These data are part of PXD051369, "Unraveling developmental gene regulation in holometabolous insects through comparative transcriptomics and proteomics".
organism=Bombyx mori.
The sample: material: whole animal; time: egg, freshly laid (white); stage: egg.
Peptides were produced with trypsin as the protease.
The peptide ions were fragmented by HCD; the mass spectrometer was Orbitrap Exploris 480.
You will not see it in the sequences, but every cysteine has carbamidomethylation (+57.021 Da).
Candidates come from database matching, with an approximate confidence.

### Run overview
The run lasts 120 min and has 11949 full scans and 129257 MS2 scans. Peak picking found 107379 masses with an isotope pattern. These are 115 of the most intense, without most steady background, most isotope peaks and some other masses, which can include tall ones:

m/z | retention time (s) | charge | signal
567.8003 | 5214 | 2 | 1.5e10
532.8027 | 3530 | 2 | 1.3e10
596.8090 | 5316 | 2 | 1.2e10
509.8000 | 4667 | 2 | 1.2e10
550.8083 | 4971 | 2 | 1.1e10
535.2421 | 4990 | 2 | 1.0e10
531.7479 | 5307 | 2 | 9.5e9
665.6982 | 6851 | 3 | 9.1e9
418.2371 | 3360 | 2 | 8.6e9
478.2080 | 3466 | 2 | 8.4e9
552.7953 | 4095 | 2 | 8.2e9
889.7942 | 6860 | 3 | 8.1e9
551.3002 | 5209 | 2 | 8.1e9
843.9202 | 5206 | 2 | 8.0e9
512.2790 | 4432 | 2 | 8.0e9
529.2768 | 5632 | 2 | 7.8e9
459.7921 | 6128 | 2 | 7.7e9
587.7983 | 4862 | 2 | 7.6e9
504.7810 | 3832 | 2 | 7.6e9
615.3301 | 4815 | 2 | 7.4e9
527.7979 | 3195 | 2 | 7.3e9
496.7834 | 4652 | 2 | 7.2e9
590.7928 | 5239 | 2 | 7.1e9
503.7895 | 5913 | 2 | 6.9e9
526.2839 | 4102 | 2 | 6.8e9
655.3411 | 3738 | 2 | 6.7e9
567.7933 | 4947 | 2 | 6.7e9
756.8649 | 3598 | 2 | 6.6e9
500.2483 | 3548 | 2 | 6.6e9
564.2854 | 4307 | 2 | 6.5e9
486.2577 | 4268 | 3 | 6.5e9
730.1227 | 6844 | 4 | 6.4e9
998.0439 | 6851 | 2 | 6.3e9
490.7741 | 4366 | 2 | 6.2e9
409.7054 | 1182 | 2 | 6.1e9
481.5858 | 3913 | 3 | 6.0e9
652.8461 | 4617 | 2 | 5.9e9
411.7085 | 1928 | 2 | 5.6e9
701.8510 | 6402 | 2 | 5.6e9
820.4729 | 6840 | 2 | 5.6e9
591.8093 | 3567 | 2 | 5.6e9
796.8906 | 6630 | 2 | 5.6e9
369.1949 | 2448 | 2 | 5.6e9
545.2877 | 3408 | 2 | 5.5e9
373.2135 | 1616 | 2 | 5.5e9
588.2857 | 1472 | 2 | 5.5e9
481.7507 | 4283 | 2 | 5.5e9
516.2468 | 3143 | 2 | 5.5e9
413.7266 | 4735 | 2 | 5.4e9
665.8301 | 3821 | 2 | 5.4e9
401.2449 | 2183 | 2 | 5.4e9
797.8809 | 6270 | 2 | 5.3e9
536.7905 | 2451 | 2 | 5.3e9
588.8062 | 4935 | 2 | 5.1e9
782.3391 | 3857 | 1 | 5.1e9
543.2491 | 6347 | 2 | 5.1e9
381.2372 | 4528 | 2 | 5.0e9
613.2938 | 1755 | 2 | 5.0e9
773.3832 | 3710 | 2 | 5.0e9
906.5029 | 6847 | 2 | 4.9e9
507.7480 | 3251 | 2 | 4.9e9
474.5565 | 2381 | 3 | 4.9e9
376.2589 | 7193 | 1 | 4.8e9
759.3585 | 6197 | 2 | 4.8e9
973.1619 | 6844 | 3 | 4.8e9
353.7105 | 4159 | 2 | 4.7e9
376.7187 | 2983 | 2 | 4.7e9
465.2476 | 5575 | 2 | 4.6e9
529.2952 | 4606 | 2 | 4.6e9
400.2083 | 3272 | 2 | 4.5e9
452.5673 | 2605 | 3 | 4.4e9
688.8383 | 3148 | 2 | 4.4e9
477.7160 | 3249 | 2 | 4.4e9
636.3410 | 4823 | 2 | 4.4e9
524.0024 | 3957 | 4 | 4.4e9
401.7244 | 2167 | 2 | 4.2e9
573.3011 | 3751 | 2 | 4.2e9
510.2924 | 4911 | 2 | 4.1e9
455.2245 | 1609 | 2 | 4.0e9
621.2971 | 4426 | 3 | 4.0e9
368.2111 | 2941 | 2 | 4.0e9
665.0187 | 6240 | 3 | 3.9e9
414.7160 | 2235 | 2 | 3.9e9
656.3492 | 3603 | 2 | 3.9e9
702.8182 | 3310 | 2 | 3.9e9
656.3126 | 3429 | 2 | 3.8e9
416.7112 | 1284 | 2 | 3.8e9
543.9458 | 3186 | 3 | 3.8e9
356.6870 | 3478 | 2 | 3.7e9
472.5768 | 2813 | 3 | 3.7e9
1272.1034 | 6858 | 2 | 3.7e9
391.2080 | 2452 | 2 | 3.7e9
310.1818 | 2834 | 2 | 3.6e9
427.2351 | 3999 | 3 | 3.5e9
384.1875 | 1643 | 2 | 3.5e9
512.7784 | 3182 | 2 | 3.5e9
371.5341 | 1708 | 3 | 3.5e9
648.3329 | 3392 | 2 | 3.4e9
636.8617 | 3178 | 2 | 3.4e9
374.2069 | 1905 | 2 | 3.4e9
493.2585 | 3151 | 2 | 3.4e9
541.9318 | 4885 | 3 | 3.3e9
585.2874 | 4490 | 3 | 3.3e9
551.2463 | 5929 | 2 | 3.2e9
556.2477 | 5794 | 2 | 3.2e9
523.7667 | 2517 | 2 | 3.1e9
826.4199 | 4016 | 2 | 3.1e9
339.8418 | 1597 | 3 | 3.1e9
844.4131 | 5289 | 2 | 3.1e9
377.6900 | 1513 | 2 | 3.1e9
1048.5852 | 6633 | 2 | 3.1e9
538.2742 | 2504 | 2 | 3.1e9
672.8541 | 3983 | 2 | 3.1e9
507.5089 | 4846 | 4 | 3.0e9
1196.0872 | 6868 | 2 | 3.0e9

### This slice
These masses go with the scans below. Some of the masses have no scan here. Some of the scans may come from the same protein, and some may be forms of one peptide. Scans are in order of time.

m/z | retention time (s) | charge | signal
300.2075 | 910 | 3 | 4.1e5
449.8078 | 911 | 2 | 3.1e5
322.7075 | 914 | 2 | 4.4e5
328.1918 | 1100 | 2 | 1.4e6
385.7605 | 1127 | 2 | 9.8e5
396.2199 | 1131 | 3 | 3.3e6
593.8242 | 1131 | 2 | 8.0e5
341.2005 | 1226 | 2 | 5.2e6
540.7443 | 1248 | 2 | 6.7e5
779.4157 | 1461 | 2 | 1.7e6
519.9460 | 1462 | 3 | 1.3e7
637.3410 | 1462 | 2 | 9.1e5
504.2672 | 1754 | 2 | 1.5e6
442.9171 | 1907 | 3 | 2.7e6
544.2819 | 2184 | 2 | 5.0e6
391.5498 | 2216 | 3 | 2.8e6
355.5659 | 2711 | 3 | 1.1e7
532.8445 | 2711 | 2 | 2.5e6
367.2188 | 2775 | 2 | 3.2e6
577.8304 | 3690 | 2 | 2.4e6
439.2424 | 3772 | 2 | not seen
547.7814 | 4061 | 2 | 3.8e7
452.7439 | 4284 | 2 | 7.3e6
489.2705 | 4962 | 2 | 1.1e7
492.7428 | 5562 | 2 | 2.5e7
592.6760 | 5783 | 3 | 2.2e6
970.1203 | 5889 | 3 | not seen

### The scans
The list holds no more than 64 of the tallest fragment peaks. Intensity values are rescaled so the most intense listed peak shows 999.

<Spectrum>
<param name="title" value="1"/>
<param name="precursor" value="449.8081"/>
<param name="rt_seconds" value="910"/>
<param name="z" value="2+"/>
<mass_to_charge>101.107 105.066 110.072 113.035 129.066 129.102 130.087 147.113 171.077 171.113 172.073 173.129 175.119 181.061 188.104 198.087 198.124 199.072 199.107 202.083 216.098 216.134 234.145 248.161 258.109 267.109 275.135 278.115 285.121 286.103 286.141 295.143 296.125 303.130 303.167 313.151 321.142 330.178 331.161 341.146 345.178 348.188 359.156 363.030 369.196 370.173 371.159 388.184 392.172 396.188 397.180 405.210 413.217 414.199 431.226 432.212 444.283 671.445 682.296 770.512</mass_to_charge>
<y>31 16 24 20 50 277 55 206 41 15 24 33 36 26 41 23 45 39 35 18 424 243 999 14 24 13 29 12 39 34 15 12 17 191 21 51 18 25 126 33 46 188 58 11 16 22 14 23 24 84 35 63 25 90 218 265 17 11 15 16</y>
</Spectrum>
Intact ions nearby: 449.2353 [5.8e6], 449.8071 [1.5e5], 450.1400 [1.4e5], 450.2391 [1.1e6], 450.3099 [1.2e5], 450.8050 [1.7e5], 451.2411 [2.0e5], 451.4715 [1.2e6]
Interpretation: KVVKPVTK
Confidence: 90%
Fragment matches:
101.107 → a1
129.102 → y1-H2O
130.087 → y1-NH3
147.113 → y1
248.161 → y2
444.283 → y4
671.445 → y6
770.512 → y7

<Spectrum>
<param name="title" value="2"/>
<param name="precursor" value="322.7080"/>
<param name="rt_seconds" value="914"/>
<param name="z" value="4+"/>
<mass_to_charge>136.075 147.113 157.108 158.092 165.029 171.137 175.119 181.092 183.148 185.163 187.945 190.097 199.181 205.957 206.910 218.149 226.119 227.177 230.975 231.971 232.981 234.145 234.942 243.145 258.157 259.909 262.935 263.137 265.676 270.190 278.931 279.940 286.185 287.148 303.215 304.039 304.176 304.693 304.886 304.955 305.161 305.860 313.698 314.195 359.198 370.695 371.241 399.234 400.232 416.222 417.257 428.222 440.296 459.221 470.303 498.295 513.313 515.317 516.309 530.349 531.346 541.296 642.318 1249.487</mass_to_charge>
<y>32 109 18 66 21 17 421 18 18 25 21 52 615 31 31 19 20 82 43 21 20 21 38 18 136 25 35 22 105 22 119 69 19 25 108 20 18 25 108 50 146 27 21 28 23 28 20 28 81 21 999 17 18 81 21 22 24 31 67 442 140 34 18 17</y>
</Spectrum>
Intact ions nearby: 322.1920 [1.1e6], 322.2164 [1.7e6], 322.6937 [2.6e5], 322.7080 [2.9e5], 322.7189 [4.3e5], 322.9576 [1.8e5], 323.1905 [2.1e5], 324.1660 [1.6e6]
Interpretation: none found

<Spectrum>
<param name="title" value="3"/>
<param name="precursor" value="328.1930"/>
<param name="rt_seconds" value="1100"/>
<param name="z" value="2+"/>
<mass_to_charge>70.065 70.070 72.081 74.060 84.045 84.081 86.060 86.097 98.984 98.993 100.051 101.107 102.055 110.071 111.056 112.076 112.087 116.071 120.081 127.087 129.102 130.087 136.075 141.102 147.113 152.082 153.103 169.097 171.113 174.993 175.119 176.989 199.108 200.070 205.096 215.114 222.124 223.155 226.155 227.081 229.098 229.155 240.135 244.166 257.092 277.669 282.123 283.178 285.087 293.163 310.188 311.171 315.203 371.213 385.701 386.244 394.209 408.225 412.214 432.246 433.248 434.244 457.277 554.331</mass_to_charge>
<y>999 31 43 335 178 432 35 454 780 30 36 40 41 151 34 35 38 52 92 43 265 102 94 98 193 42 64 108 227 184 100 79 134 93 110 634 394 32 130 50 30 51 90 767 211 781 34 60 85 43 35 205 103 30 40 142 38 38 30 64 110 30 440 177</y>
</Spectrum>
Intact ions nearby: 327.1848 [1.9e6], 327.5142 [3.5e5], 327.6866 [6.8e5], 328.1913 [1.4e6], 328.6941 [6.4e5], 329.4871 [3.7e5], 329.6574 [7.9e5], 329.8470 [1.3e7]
Interpretation: TPAAAPK
Confidence: 99%
Fragment matches:
70.065 → imm(P)
74.060 → a1
84.081 → imm(K-NH3)
101.107 → imm(K)
129.102 → y1-H2O
130.087 → y1-NH3
141.102 → internal-PA-CO
147.113 → y1
169.097 → internal-PA
171.113 → a2
199.108 → b2
226.155 → y2-H2O
240.135 → internal-PAA
244.166 → y2
277.669 → y6^2
311.171 → internal-PAAA
315.203 → y3
386.244 → y4
394.209 → b5-H2O
408.225 → internal-PAAAP
457.277 → y5
554.331 → y6

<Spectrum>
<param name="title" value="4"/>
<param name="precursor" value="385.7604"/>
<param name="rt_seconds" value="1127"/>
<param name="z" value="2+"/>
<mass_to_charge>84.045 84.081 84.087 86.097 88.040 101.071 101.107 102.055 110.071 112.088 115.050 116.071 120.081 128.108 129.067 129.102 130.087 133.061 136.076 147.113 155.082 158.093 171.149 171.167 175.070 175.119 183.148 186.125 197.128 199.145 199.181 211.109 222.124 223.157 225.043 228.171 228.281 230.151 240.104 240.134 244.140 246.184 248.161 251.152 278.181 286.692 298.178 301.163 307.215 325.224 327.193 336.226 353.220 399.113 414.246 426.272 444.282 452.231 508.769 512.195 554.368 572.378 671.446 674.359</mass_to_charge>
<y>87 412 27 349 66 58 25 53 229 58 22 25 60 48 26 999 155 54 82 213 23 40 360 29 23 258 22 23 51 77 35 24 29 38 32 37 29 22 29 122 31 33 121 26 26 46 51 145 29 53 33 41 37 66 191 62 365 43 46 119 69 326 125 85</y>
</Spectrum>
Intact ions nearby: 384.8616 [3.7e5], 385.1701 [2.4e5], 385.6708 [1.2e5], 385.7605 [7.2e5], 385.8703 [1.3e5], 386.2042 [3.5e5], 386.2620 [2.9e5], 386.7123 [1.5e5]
Compared with scan 1, this peptide measures about 128.10 Da lighter. Recurring here: scan 1's y1, y2, y4 and y6.
Interpretation: VVKPVTK
Confidence: 95%
Fragment matches:
84.081 → imm(K-NH3)
101.107 → imm(K)
129.102 → y1-H2O
130.087 → y1-NH3
147.113 → y1
171.149 → a2
199.145 → b2
230.151 → y2-H2O
248.161 → y2
278.181 → y5-NH3^2
286.692 → y5^2
298.178 → internal-PVT
325.224 → internal-VKP
336.226 → y6^2
426.272 → y4-H2O
444.282 → y4
554.368 → y5-H2O
572.378 → y5
671.446 → y6

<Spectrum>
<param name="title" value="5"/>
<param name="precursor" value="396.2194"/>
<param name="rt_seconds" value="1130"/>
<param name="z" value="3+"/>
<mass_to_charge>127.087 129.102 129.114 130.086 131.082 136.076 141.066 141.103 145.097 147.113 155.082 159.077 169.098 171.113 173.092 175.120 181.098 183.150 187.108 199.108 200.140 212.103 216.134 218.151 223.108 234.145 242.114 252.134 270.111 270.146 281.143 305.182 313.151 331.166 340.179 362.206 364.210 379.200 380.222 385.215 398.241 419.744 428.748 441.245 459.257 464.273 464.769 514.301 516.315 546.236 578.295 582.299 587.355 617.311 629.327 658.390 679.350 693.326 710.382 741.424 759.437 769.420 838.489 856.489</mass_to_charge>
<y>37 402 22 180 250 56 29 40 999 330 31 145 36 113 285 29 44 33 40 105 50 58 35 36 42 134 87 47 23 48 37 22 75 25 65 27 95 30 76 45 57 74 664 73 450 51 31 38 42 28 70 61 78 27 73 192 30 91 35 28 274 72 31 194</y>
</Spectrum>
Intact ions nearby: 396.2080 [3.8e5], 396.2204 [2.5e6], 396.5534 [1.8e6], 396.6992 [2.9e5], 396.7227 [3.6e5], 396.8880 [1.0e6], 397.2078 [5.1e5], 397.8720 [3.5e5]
Interpretation: TASAPTAKPGSAK
Confidence: 99%
Fragment matches:
129.102 → y1-H2O
130.086 → y1-NH3
131.082 → internal-AS-CO
141.066 → internal-AS-H2O
141.103 → internal-AP-CO
145.097 → a2
147.113 → y1
155.082 → b2-H2O
159.077 → internal-AS
169.098 → internal-AP
171.113 → internal-PT-CO
173.092 → b2
181.098 → internal-PT-H2O
199.108 → internal-PT
200.140 → y2-H2O
218.151 → y2
242.114 → b3-H2O
252.134 → internal-APT-H2O
270.146 → internal-APT
305.182 → y3
313.151 → b4-H2O
331.166 → b4
362.206 → y4
380.222 → y8^2
398.241 → internal-PTAK
419.744 → y9-H2O^2
428.748 → y9^2
441.245 → y5-H2O
459.257 → y5
587.355 → y6
658.390 → y7
710.382 → b8-H2O
741.424 → y8-H2O
759.437 → y8
856.489 → y9

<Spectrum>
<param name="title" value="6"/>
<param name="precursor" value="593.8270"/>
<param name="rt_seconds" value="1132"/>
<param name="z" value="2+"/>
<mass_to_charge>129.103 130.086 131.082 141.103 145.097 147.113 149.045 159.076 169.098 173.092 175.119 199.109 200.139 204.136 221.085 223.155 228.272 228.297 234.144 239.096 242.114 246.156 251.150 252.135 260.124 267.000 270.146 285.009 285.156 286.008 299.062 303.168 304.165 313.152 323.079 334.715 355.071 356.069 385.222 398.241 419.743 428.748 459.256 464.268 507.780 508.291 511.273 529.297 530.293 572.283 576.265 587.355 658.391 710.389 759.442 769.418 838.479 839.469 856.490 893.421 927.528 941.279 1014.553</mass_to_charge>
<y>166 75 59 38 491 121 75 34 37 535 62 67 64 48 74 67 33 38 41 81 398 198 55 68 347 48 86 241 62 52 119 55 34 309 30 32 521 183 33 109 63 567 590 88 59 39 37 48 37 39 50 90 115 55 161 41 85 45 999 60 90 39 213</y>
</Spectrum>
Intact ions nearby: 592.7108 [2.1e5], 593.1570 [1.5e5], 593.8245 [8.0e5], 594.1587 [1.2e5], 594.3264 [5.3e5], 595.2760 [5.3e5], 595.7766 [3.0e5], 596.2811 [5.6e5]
The same neutral mass as scan 5, in a different charge state and at about the same time. Shared peaks include scan 5's b2, y1, y5, y6, y7, y8, y9 and y9^2.
Interpretation: TASAPTAKPGSAK
Confidence: 99%
Fragment matches:
129.103 → y1-H2O
130.086 → y1-NH3
131.082 → internal-AS-CO
141.103 → internal-AP-CO
145.097 → a2
147.113 → y1
159.076 → internal-AS
169.098 → internal-AP
173.092 → b2
199.109 → internal-PT
200.139 → y2-H2O
242.114 → b3-H2O
252.135 → internal-APT-H2O
260.124 → b3
270.146 → internal-APT
313.152 → b4-H2O
398.241 → internal-PTAK
419.743 → y9-H2O^2
428.748 → y9^2
459.256 → y5
464.268 → y10^2
507.780 → y11^2
587.355 → y6
658.391 → y7
710.389 → b8-H2O
759.442 → y8
838.479 → y9-H2O
839.469 → y9-NH3
856.490 → y9
927.528 → y10
1014.553 → y11

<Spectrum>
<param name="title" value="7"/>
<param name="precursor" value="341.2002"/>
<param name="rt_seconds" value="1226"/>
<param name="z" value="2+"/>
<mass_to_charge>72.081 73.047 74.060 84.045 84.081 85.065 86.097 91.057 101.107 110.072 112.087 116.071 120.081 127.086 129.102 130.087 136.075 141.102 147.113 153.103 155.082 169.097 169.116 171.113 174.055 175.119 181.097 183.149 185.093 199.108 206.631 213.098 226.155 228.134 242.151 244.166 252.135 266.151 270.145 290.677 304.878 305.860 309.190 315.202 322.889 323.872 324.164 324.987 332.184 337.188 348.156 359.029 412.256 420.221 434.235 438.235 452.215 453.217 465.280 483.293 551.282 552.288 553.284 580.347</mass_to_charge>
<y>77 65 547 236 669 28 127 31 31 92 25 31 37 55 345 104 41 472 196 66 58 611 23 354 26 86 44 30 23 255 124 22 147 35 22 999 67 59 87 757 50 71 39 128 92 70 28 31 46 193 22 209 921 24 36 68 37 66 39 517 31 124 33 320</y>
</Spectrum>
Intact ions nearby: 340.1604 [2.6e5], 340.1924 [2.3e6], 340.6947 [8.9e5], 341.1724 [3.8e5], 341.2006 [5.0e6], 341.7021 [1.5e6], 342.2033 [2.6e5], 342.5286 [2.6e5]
Interpretation: TPAPAPK
Confidence: 99%
Fragment matches:
74.060 → a1
84.081 → imm(K-NH3)
101.107 → imm(K)
129.102 → y1-H2O
130.087 → y1-NH3
141.102 → internal-PA-CO
147.113 → y1
169.097 → internal-PA
171.113 → a2
181.097 → b2-H2O
199.108 → b2
206.631 → y4^2
226.155 → y2-H2O
242.151 → y5^2
244.166 → y2
252.135 → b3-H2O
266.151 → internal-PAP
270.145 → b3
290.677 → y6^2
315.202 → y3
337.188 → internal-PAPA
412.256 → y4
420.221 → b5-H2O
438.235 → b5
483.293 → y5
580.347 → y6

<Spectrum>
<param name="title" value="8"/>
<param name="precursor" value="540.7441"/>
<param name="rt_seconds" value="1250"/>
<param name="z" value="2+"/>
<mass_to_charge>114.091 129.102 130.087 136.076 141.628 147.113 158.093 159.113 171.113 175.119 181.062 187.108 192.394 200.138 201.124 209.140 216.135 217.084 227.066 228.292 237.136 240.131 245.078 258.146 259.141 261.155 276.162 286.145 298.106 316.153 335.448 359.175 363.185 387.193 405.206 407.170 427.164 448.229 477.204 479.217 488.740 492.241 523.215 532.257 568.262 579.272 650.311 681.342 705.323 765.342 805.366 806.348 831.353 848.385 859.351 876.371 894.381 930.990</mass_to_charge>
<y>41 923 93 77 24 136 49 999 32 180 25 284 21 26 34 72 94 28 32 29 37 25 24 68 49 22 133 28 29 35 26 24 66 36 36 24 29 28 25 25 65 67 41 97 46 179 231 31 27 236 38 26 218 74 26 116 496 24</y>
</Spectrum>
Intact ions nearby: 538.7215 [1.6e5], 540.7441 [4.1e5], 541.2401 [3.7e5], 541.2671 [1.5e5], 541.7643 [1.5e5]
Interpretation: SVEDASSETR
Confidence: 99%
Fragment matches:
158.093 → y1-NH3
159.113 → a2
175.119 → y1
187.108 → b2
217.084 → internal-SE
227.066 → internal-ED-H2O
245.078 → internal-ED
259.141 → y2-NH3
276.162 → y2
316.153 → b3
387.193 → y3-H2O
405.206 → y3
492.241 → y4
579.272 → y5
650.311 → y6
765.342 → y7
876.371 → y8-H2O
894.381 → y8

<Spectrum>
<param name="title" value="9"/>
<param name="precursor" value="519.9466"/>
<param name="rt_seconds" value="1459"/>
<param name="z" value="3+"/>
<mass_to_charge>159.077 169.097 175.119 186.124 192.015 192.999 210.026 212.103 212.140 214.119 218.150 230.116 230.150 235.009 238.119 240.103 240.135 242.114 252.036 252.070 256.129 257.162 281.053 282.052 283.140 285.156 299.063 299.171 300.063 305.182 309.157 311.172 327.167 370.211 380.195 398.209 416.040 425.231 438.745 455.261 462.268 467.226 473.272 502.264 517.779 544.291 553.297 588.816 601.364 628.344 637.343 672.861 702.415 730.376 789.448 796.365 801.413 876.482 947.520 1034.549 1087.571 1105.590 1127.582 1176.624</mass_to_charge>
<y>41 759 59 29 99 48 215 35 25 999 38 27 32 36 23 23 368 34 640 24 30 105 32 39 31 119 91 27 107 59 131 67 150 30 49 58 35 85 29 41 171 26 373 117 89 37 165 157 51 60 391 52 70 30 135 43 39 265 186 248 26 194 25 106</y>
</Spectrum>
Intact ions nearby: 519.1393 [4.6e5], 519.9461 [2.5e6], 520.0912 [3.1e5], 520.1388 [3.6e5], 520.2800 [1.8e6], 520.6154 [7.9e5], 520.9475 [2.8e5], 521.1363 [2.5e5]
Interpretation: AAAAPAASASSTKPASAK
Confidence: 99%
Fragment matches:
159.077 → internal-AS
169.097 → internal-AP
186.124 → a3
212.103 → internal-AAS-H2O
212.140 → internal-TK-H2O
214.119 → b3
218.150 → y2
230.116 → internal-AAS
230.150 → internal-TK
238.119 → internal-PAS-H2O
240.135 → internal-AAP
256.129 → internal-PAS
257.162 → a4
285.156 → b4
305.182 → y3
311.172 → internal-AAAP
327.167 → internal-PAAS
438.745 → y9^2
455.261 → y5-H2O
473.272 → y5
517.779 → y11^2
544.291 → y12-H2O^2
553.297 → y12^2
588.816 → y13^2
601.364 → y6
637.343 → y14^2
672.861 → y15^2
702.415 → y7
789.448 → y8
876.482 → y9
947.520 → y10
1034.549 → y11
1087.571 → y12-H2O
1105.590 → y12
1176.624 → y13

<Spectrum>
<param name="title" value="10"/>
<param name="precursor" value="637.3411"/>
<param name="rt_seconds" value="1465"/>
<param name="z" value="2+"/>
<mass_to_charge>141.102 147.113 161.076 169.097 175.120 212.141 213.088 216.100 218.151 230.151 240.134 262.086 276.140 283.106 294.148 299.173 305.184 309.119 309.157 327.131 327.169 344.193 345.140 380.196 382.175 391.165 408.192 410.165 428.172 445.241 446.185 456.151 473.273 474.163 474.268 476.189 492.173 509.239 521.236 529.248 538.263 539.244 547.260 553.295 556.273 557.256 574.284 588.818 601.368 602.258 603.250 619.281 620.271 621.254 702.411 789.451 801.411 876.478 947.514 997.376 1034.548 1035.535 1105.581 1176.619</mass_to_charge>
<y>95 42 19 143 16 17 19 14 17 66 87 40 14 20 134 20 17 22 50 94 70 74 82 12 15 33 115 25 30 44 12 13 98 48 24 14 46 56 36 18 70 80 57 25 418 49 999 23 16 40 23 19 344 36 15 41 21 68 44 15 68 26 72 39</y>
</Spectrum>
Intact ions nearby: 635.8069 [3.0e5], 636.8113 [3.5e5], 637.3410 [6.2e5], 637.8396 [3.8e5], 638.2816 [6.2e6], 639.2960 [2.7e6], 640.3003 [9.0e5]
Relative to scan 9, the neutral mass is about 284.15 Da lighter. The two peak together, so the shorter may have broken off the longer in the ion source. The peaks in common include that scan's y8, y9, y10, y11, y12, y12^2, y13 and y13^2.
Interpretation: PAASASSTKPASAK
Confidence: 99%
Fragment matches:
141.102 → a2
147.113 → y1
169.097 → b2
212.141 → a3
218.151 → y2
240.134 → b3
299.173 → a4
305.184 → y3
309.157 → b4-H2O
327.169 → b4
380.196 → b5-H2O
473.273 → y5
474.268 → y10^2
553.295 → y12^2
588.818 → y13^2
601.368 → y6
702.411 → y7
789.451 → y8
801.411 → b9
876.478 → y9
947.514 → y10
1034.548 → y11
1105.581 → y12
1176.619 → y13

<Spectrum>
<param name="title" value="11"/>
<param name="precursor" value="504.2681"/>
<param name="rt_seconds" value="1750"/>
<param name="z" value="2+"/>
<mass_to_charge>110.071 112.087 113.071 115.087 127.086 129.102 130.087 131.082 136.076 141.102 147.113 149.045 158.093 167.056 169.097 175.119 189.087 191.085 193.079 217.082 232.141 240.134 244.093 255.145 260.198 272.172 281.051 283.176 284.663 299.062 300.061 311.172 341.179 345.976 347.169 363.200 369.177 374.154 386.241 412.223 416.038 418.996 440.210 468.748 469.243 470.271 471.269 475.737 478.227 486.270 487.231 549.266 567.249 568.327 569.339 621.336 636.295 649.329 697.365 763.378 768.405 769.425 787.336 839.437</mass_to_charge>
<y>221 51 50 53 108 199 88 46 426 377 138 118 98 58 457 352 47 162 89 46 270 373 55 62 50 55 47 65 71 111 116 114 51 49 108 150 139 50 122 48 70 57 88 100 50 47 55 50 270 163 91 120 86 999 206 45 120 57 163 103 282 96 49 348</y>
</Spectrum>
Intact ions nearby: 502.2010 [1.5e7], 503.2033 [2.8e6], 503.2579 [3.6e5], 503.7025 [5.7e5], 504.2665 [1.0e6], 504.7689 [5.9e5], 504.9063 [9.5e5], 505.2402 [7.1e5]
Interpretation: APAAEPGAAPR
Confidence: 99%
Fragment matches:
112.087 → imm(R-NH3)
141.102 → a2
158.093 → y1-NH3
169.097 → b2
175.119 → y1
240.134 → b3
255.145 → y2-NH3
272.172 → y2
283.176 → a4
284.663 → y6^2
311.172 → b4
369.177 → internal-PAAE
440.210 → b5
468.748 → y10^2
471.269 → y5
568.327 → y6
697.365 → y7
768.405 → y8
839.437 → y9

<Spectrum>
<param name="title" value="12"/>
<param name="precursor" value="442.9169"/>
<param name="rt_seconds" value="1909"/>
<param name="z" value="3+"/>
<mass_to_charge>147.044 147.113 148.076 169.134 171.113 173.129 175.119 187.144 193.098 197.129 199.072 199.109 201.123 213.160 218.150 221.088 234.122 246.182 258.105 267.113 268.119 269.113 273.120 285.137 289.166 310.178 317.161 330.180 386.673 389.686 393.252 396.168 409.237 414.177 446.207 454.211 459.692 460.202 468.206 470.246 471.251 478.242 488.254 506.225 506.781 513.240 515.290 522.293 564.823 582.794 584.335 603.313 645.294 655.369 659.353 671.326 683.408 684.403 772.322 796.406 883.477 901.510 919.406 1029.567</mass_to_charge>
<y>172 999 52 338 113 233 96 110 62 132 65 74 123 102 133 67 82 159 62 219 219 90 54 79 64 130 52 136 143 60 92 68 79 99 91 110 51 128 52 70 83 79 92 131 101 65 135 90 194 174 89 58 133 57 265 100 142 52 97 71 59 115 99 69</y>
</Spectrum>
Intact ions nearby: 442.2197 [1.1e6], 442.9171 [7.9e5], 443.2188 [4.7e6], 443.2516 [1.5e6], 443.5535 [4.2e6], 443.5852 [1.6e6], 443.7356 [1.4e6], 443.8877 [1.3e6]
Interpretation: TPVQETRPTVAK
Confidence: 90%
Fragment matches:
147.113 → y1
171.113 → a2
199.109 → b2
201.123 → y2-NH3
218.150 → y2
409.237 → y11^3
506.781 → y9-NH3^2
515.290 → y9^2
564.823 → y10^2
901.510 → y8
1029.567 → y9

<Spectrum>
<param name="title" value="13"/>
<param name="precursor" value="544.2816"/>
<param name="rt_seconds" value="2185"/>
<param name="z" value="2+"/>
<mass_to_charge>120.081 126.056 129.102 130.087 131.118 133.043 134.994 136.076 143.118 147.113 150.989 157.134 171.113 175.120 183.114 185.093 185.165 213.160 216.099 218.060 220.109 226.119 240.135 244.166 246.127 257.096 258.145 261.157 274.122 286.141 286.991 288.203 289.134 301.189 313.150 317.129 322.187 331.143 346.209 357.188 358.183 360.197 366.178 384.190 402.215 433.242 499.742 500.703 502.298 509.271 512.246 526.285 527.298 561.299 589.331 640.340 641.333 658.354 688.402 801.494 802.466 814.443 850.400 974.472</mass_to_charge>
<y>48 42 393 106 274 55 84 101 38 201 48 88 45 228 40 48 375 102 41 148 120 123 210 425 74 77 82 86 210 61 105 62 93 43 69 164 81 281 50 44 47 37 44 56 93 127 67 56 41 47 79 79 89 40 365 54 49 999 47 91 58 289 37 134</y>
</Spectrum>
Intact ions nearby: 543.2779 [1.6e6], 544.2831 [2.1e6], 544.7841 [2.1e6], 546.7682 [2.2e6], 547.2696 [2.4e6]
Interpretation: ICGVPQSAQK
Confidence: 99%
Fragment matches:
129.102 → y1-H2O
130.087 → y1-NH3
133.043 → imm(C(cam))
147.113 → y1
246.127 → a2
258.145 → y2-NH3
274.122 → b2
313.150 → internal-PQS
317.129 → internal-CGV
331.143 → b3
346.209 → y3
384.190 → internal-PQSA
433.242 → y4
512.246 → internal-PQSAQ
561.299 → y5
640.340 → y6-H2O
658.354 → y6
814.443 → y8
974.472 → y9

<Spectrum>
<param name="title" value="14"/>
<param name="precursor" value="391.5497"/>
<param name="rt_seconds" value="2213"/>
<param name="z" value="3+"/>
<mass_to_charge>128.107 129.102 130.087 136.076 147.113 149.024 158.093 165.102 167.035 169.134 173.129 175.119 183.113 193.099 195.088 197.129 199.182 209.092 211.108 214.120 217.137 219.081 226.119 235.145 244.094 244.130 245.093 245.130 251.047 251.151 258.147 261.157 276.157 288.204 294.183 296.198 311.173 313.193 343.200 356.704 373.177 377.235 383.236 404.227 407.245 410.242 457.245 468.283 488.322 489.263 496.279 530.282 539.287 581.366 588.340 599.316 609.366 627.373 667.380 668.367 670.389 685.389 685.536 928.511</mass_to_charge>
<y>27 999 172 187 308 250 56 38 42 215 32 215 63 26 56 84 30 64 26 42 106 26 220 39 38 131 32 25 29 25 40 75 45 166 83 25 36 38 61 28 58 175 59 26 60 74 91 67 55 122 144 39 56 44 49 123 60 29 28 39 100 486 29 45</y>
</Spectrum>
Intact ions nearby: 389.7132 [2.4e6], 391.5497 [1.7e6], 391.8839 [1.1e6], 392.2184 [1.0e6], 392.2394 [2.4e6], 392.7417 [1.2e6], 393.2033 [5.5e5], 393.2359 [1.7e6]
Interpretation: IMDKPVVNEK
Confidence: 99%
Fragment matches:
129.102 → y1-H2O
130.087 → y1-NH3
147.113 → y1
217.137 → a2
245.130 → b2
258.147 → y2-H2O
276.157 → y2
296.198 → internal-PVV
343.200 → y6^2
373.177 → y3-NH3
407.245 → y7^2
410.242 → internal-PVVN
489.263 → y4
530.282 → y9^2
539.287 → internal-PVVNE
588.340 → y5
667.380 → y6-H2O
668.367 → y6-NH3
685.389 → y6
928.511 → y8

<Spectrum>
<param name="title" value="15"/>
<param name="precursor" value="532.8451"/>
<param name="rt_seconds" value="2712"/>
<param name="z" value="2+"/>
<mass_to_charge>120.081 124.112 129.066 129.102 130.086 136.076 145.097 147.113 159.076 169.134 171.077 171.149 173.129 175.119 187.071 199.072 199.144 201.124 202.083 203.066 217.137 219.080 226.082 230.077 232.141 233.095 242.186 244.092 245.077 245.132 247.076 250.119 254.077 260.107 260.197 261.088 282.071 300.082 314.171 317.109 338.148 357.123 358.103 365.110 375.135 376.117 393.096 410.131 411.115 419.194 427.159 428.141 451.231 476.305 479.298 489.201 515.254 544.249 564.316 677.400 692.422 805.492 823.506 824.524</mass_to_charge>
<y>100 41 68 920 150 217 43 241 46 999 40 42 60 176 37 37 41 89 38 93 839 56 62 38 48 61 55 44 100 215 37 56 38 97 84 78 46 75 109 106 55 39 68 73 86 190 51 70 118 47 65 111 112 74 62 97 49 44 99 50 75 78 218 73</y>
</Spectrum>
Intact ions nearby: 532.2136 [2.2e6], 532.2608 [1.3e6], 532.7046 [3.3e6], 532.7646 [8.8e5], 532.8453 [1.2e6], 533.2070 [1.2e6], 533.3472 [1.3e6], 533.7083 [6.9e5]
Interpretation: LKAEHLIIK
Confidence: 90%
Fragment matches:
129.102 → y1-H2O
130.086 → y1-NH3
147.113 → y1
242.186 → b2
260.197 → y2
476.305 → y8^2
692.422 → b6
805.492 → b7
823.506 → y7

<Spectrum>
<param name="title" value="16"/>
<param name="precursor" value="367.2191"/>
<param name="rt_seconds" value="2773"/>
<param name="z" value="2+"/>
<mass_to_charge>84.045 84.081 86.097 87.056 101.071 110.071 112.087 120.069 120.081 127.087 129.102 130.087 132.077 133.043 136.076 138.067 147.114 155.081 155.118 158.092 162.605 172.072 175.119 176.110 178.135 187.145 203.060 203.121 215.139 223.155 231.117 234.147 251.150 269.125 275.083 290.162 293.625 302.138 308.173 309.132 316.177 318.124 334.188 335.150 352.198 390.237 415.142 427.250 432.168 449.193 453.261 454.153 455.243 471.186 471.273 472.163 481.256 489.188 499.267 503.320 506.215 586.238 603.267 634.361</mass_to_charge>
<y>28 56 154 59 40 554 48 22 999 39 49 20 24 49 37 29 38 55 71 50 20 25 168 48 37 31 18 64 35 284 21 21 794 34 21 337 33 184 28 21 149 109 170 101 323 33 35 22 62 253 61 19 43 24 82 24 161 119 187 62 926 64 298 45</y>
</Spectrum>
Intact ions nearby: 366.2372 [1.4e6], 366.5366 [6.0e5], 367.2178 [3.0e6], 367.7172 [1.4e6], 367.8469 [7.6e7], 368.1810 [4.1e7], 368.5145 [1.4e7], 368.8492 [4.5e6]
Interpretation: VMLVGSK
Confidence: 90%
Fragment matches:
84.081 → imm(K-NH3)
86.097 → imm(L/I)
129.102 → y1-H2O
130.087 → y1-NH3
147.114 → y1
203.121 → a2
231.117 → b2
234.147 → y2
390.237 → y4
503.320 → y5
634.361 → y6
Probable second peptide in the scan: HLTFPGNCR [z=3] - y1 175.119, b2 251.150, y2 335.150, b3 352.198, y3 449.193, b4 499.267, y4 506.215, y5 603.267

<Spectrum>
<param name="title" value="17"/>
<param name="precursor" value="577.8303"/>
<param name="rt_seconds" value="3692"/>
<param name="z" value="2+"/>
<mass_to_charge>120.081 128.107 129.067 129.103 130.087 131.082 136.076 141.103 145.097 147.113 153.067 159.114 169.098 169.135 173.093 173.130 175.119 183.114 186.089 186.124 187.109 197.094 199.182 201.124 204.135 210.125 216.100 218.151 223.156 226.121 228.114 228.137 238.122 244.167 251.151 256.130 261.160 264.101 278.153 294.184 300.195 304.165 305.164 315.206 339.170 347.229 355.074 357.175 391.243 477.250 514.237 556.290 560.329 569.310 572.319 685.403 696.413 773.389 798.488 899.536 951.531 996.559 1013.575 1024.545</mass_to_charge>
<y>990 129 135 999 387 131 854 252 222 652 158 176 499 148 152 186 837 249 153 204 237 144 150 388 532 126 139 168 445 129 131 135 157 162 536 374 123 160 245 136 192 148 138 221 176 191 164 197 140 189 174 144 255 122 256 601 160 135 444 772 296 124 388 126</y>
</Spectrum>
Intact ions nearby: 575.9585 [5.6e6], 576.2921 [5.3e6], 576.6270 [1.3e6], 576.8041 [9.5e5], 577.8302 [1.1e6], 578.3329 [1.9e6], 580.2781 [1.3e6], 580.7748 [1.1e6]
Interpretation: (ac)-VNTLIRPDGK
Confidence: 85%
Fragment matches:
129.103 → y1-H2O
130.087 → y1-NH3
147.113 → y1
186.124 → y2-H2O
187.109 → y2-NH3
204.135 → y2
228.137 → a2
238.122 → b2-H2O
256.130 → b2
278.153 → y5-NH3^2
339.170 → b3-H2O
357.175 → b3
572.319 → y5
685.403 → y6
798.488 → y7
899.536 → y8
951.531 → b8
996.559 → y9-NH3
1013.575 → y9

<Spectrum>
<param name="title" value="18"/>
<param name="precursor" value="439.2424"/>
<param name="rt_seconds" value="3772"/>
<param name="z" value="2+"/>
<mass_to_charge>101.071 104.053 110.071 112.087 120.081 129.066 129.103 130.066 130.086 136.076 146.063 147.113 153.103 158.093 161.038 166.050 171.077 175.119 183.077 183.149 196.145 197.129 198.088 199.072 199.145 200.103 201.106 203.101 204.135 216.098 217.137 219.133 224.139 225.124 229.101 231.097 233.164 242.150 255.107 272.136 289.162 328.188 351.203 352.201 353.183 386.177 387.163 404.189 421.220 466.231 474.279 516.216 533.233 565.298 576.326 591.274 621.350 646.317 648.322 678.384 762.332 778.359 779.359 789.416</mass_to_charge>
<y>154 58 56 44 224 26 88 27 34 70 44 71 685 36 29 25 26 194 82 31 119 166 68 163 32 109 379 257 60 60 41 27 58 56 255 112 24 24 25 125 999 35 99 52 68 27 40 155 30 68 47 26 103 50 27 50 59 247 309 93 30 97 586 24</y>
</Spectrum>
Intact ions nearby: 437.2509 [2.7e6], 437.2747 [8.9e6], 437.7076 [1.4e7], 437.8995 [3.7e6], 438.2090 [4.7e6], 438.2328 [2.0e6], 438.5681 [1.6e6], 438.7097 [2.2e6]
Interpretation: AQLVDFGK
Confidence: 90%
Fragment matches:
101.071 → imm(Q)
120.081 → imm(F)
129.103 → y1-H2O
130.086 → y1-NH3
147.113 → y1
183.077 → b2-NH3
200.103 → b2
204.135 → y2
351.203 → y3
466.231 → y4
565.298 → y5
678.384 → y6
789.416 → y7-NH3

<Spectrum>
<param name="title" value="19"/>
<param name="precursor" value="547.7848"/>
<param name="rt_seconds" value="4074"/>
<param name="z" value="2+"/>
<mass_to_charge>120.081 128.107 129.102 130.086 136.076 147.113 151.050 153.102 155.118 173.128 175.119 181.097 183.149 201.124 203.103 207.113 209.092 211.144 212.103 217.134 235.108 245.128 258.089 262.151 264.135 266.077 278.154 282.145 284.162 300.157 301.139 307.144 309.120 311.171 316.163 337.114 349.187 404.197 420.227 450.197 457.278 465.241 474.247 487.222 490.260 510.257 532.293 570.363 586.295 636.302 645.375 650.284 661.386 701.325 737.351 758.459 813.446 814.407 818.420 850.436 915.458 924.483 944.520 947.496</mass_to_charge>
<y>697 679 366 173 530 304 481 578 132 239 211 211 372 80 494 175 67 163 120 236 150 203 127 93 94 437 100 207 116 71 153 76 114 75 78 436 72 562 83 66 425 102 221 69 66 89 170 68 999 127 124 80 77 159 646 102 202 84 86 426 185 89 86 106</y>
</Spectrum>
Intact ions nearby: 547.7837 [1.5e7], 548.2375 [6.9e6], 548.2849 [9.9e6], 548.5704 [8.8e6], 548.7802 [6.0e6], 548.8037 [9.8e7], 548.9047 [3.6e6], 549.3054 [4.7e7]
Interpretation: FPLTSEAAMK
Confidence: 90%
Fragment matches:
120.081 → imm(F)
129.102 → y1-H2O
130.086 → y1-NH3
147.113 → y1
217.134 → a2
245.128 → b2
278.154 → y2
349.187 → y3
420.227 → y4
465.241 → y9-H2O^2
474.247 → y9^2
636.302 → y6
737.351 → y7
850.436 → y8
947.496 → y9

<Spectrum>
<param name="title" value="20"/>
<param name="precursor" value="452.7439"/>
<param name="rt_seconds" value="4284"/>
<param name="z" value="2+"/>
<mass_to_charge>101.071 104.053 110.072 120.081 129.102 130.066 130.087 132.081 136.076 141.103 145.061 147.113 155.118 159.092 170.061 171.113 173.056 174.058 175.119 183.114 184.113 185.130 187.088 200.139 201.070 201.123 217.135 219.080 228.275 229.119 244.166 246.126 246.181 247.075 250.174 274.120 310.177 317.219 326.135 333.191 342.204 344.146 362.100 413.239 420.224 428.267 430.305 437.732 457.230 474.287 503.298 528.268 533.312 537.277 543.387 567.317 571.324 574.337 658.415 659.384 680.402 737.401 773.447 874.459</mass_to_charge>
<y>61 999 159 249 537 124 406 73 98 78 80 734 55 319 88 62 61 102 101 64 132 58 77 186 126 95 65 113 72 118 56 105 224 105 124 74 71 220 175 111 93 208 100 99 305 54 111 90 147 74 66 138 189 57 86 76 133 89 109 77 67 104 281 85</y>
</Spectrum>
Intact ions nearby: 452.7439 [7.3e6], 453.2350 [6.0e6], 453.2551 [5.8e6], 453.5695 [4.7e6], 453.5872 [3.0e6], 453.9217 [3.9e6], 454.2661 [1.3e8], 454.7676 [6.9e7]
Interpretation: MDDILAVK
Confidence: 99%
Fragment matches:
104.053 → imm(M)
129.102 → y1-H2O
130.087 → y1-NH3
147.113 → y1
219.080 → a2
246.181 → y2
247.075 → b2
317.219 → y3
342.204 → internal-DIL
344.146 → internal-DDI
362.100 → b3
413.239 → internal-DILA
430.305 → y4
457.230 → internal-DDIL
543.387 → y5
658.415 → y6
773.447 → y7

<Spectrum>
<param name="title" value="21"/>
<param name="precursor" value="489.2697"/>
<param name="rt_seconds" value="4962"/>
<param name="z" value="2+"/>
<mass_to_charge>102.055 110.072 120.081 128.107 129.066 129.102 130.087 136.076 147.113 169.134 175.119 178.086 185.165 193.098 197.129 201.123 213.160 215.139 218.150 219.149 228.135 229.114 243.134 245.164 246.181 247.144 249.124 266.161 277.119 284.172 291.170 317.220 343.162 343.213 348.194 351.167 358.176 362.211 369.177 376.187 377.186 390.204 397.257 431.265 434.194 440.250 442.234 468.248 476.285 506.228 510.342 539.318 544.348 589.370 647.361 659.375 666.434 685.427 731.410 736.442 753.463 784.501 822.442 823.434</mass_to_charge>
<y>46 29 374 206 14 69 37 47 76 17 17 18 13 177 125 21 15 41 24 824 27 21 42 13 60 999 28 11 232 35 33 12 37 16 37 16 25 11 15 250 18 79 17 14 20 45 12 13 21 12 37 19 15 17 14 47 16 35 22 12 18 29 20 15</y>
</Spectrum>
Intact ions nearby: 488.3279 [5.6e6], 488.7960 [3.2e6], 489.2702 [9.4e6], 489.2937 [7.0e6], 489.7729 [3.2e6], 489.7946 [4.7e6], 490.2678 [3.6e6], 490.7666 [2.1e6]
Interpretation: (ac)-LYDINVAK
Confidence: 40%
Fragment matches:
128.107 → a1
129.102 → y1-H2O
130.087 → y1-NH3
136.076 → imm(Y)
147.113 → y1
201.123 → y2-NH3
218.150 → y2
291.170 → a2
317.220 → y3
431.265 → y4
434.194 → b3
544.348 → y5
659.375 → y6
822.442 → y7

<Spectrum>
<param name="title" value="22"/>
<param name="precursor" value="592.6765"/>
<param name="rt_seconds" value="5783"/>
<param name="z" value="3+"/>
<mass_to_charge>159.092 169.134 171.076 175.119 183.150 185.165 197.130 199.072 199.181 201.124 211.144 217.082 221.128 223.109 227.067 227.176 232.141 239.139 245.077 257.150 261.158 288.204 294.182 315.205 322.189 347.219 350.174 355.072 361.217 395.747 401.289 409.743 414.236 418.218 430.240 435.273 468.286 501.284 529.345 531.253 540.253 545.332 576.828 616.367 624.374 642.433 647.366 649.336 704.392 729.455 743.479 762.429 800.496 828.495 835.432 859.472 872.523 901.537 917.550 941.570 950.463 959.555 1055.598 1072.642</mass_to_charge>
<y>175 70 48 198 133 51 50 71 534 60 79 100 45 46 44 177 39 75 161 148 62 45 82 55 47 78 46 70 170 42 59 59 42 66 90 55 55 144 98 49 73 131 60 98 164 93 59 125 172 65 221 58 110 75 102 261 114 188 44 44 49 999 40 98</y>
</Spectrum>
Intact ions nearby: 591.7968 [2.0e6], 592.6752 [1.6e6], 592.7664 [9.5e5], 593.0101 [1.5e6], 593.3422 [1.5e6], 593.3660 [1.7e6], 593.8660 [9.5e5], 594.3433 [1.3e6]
Interpretation: GVKEPLPPVPLSGMLNK
Confidence: 99%
Fragment matches:
261.158 → y2
361.217 → b7^2
409.743 → b8^2
414.236 → b4
430.240 → y8^2
576.828 → y11^2
624.374 → b6
649.336 → y6
762.429 → y7
859.472 → y8
917.550 → b9
1055.598 → y10

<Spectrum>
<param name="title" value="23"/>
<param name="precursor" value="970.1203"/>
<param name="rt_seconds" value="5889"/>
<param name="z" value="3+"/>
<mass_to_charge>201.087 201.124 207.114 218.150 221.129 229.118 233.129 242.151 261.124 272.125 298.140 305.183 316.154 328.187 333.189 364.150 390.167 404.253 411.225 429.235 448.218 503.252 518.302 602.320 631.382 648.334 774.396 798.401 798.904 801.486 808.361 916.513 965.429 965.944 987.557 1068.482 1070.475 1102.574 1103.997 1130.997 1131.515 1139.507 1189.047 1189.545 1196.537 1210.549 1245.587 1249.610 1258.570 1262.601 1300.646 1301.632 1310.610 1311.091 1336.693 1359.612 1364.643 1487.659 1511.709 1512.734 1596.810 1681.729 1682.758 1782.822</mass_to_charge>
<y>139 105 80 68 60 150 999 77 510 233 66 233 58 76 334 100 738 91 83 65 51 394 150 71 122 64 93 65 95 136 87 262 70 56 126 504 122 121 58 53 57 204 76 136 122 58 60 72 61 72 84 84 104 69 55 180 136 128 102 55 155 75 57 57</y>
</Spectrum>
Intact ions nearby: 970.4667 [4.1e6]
Interpretation: AYELVANYFRGHQYQPYCSIDGTR
Confidence: 40%
Fragment matches:
207.114 → a2
316.154 → y6-NH3^2
333.189 → y3
364.150 → b3
448.218 → y4
648.334 → y6
808.361 → y7
1068.482 → y9
1131.515 → y18^2
1196.537 → y10
1359.612 → y11
1487.659 → y12
1681.729 → y14

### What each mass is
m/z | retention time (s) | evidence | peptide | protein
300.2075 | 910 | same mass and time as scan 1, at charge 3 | KVVKPVTK | RpL23A
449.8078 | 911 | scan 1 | KVVKPVTK | RpL23A
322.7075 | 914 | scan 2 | unknown | -
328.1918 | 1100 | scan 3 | TPAAAPK | RpL23A
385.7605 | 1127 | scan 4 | VVKPVTK | RpL23A
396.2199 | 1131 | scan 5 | TASAPTAKPGSAK | RpL23A
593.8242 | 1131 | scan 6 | TASAPTAKPGSAK | RpL23A
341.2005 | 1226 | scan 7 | TPAPAPK | RpL23A
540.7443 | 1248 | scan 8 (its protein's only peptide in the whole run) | SVEDASSETR | Uncharacterized protein (A0A8R2C5M2) (rests on one peptide)
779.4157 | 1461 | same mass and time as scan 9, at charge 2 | AAAAPAASASSTKPASAK | RpL23A
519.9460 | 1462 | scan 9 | AAAAPAASASSTKPASAK | RpL23A
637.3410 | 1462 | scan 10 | PAASASSTKPASAK | RpL23A
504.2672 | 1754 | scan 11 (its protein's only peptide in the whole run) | APAAEPGAAPR | RING-type E3 ubiquitin transferase (A0A8R2R8C1) (rests on one peptide)
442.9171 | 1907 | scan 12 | TPVQETRPTVAK | NADH dehydrogenase [ubiquinone] iron-sulfur protein 3, mitochondrial (A0A8R2ARW8)
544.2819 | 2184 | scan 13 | ICGVPQSAQK | Ubiquitin-like domain-containing protein (A0A8R2QVD7)
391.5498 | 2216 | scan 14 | IMDKPVVNEK | Ubiquitin-like domain-containing protein (A0A8R2QVD7)
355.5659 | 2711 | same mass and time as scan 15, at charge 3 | LKAEHLIIK | Proteasome activator complex subunit 3 (A0A8R2QZV7)
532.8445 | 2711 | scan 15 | LKAEHLIIK | Proteasome activator complex subunit 3 (A0A8R2QZV7)
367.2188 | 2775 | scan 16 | VMLVGSK | Ubiquitin-like domain-containing protein (A0A8R2QVD7)
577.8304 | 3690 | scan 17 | (ac)-VNTLIRPDGK | RpL23A
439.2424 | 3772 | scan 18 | AQLVDFGK | NADH dehydrogenase [ubiquinone] iron-sulfur protein 3, mitochondrial (A0A8R2ARW8)
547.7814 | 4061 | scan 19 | FPLTSEAAMK | RpL23A
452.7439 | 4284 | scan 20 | MDDILAVK | Ubiquitin-like domain-containing protein (A0A8R2QVD7)
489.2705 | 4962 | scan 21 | (ac)-LYDINVAK (only a guess) | RpL23A, if the peptide is right
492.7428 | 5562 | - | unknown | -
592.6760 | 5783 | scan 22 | GVKEPLPPVPLSGMLNK | Ubiquitin-like domain-containing protein (A0A8R2QVD7)
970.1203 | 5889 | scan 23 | AYELVANYFRGHQYQPYCSIDGTR (only a guess) | -

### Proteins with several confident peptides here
- Scans 1, 3, 4, 5, 6, 7, 9, 10, 17 and 19: 9 peptides of Ribosomal protein L23A (RpL23A, Q5UAR5). These scans cover residues 27-58, 147-159, 209-216, 275-284 and 320-329 of its 352 residues. Scan 21 may belong here too.
- Scans 12 and 18: 2 peptides of NADH dehydrogenase [ubiquinone] iron-sulfur protein 3, mitochondrial (101738954, A0A8R2ARW8). These scans cover residues 39-50 and 57-64 of its 265 residues.
- Scans 13, 14, 16, 20 and 22: 5 peptides of Ubiquitin-like domain-containing protein (A0A8R2QVD7). These scans cover residues 27-36, 97-106, 130-144 and 188-204 of its 289 residues.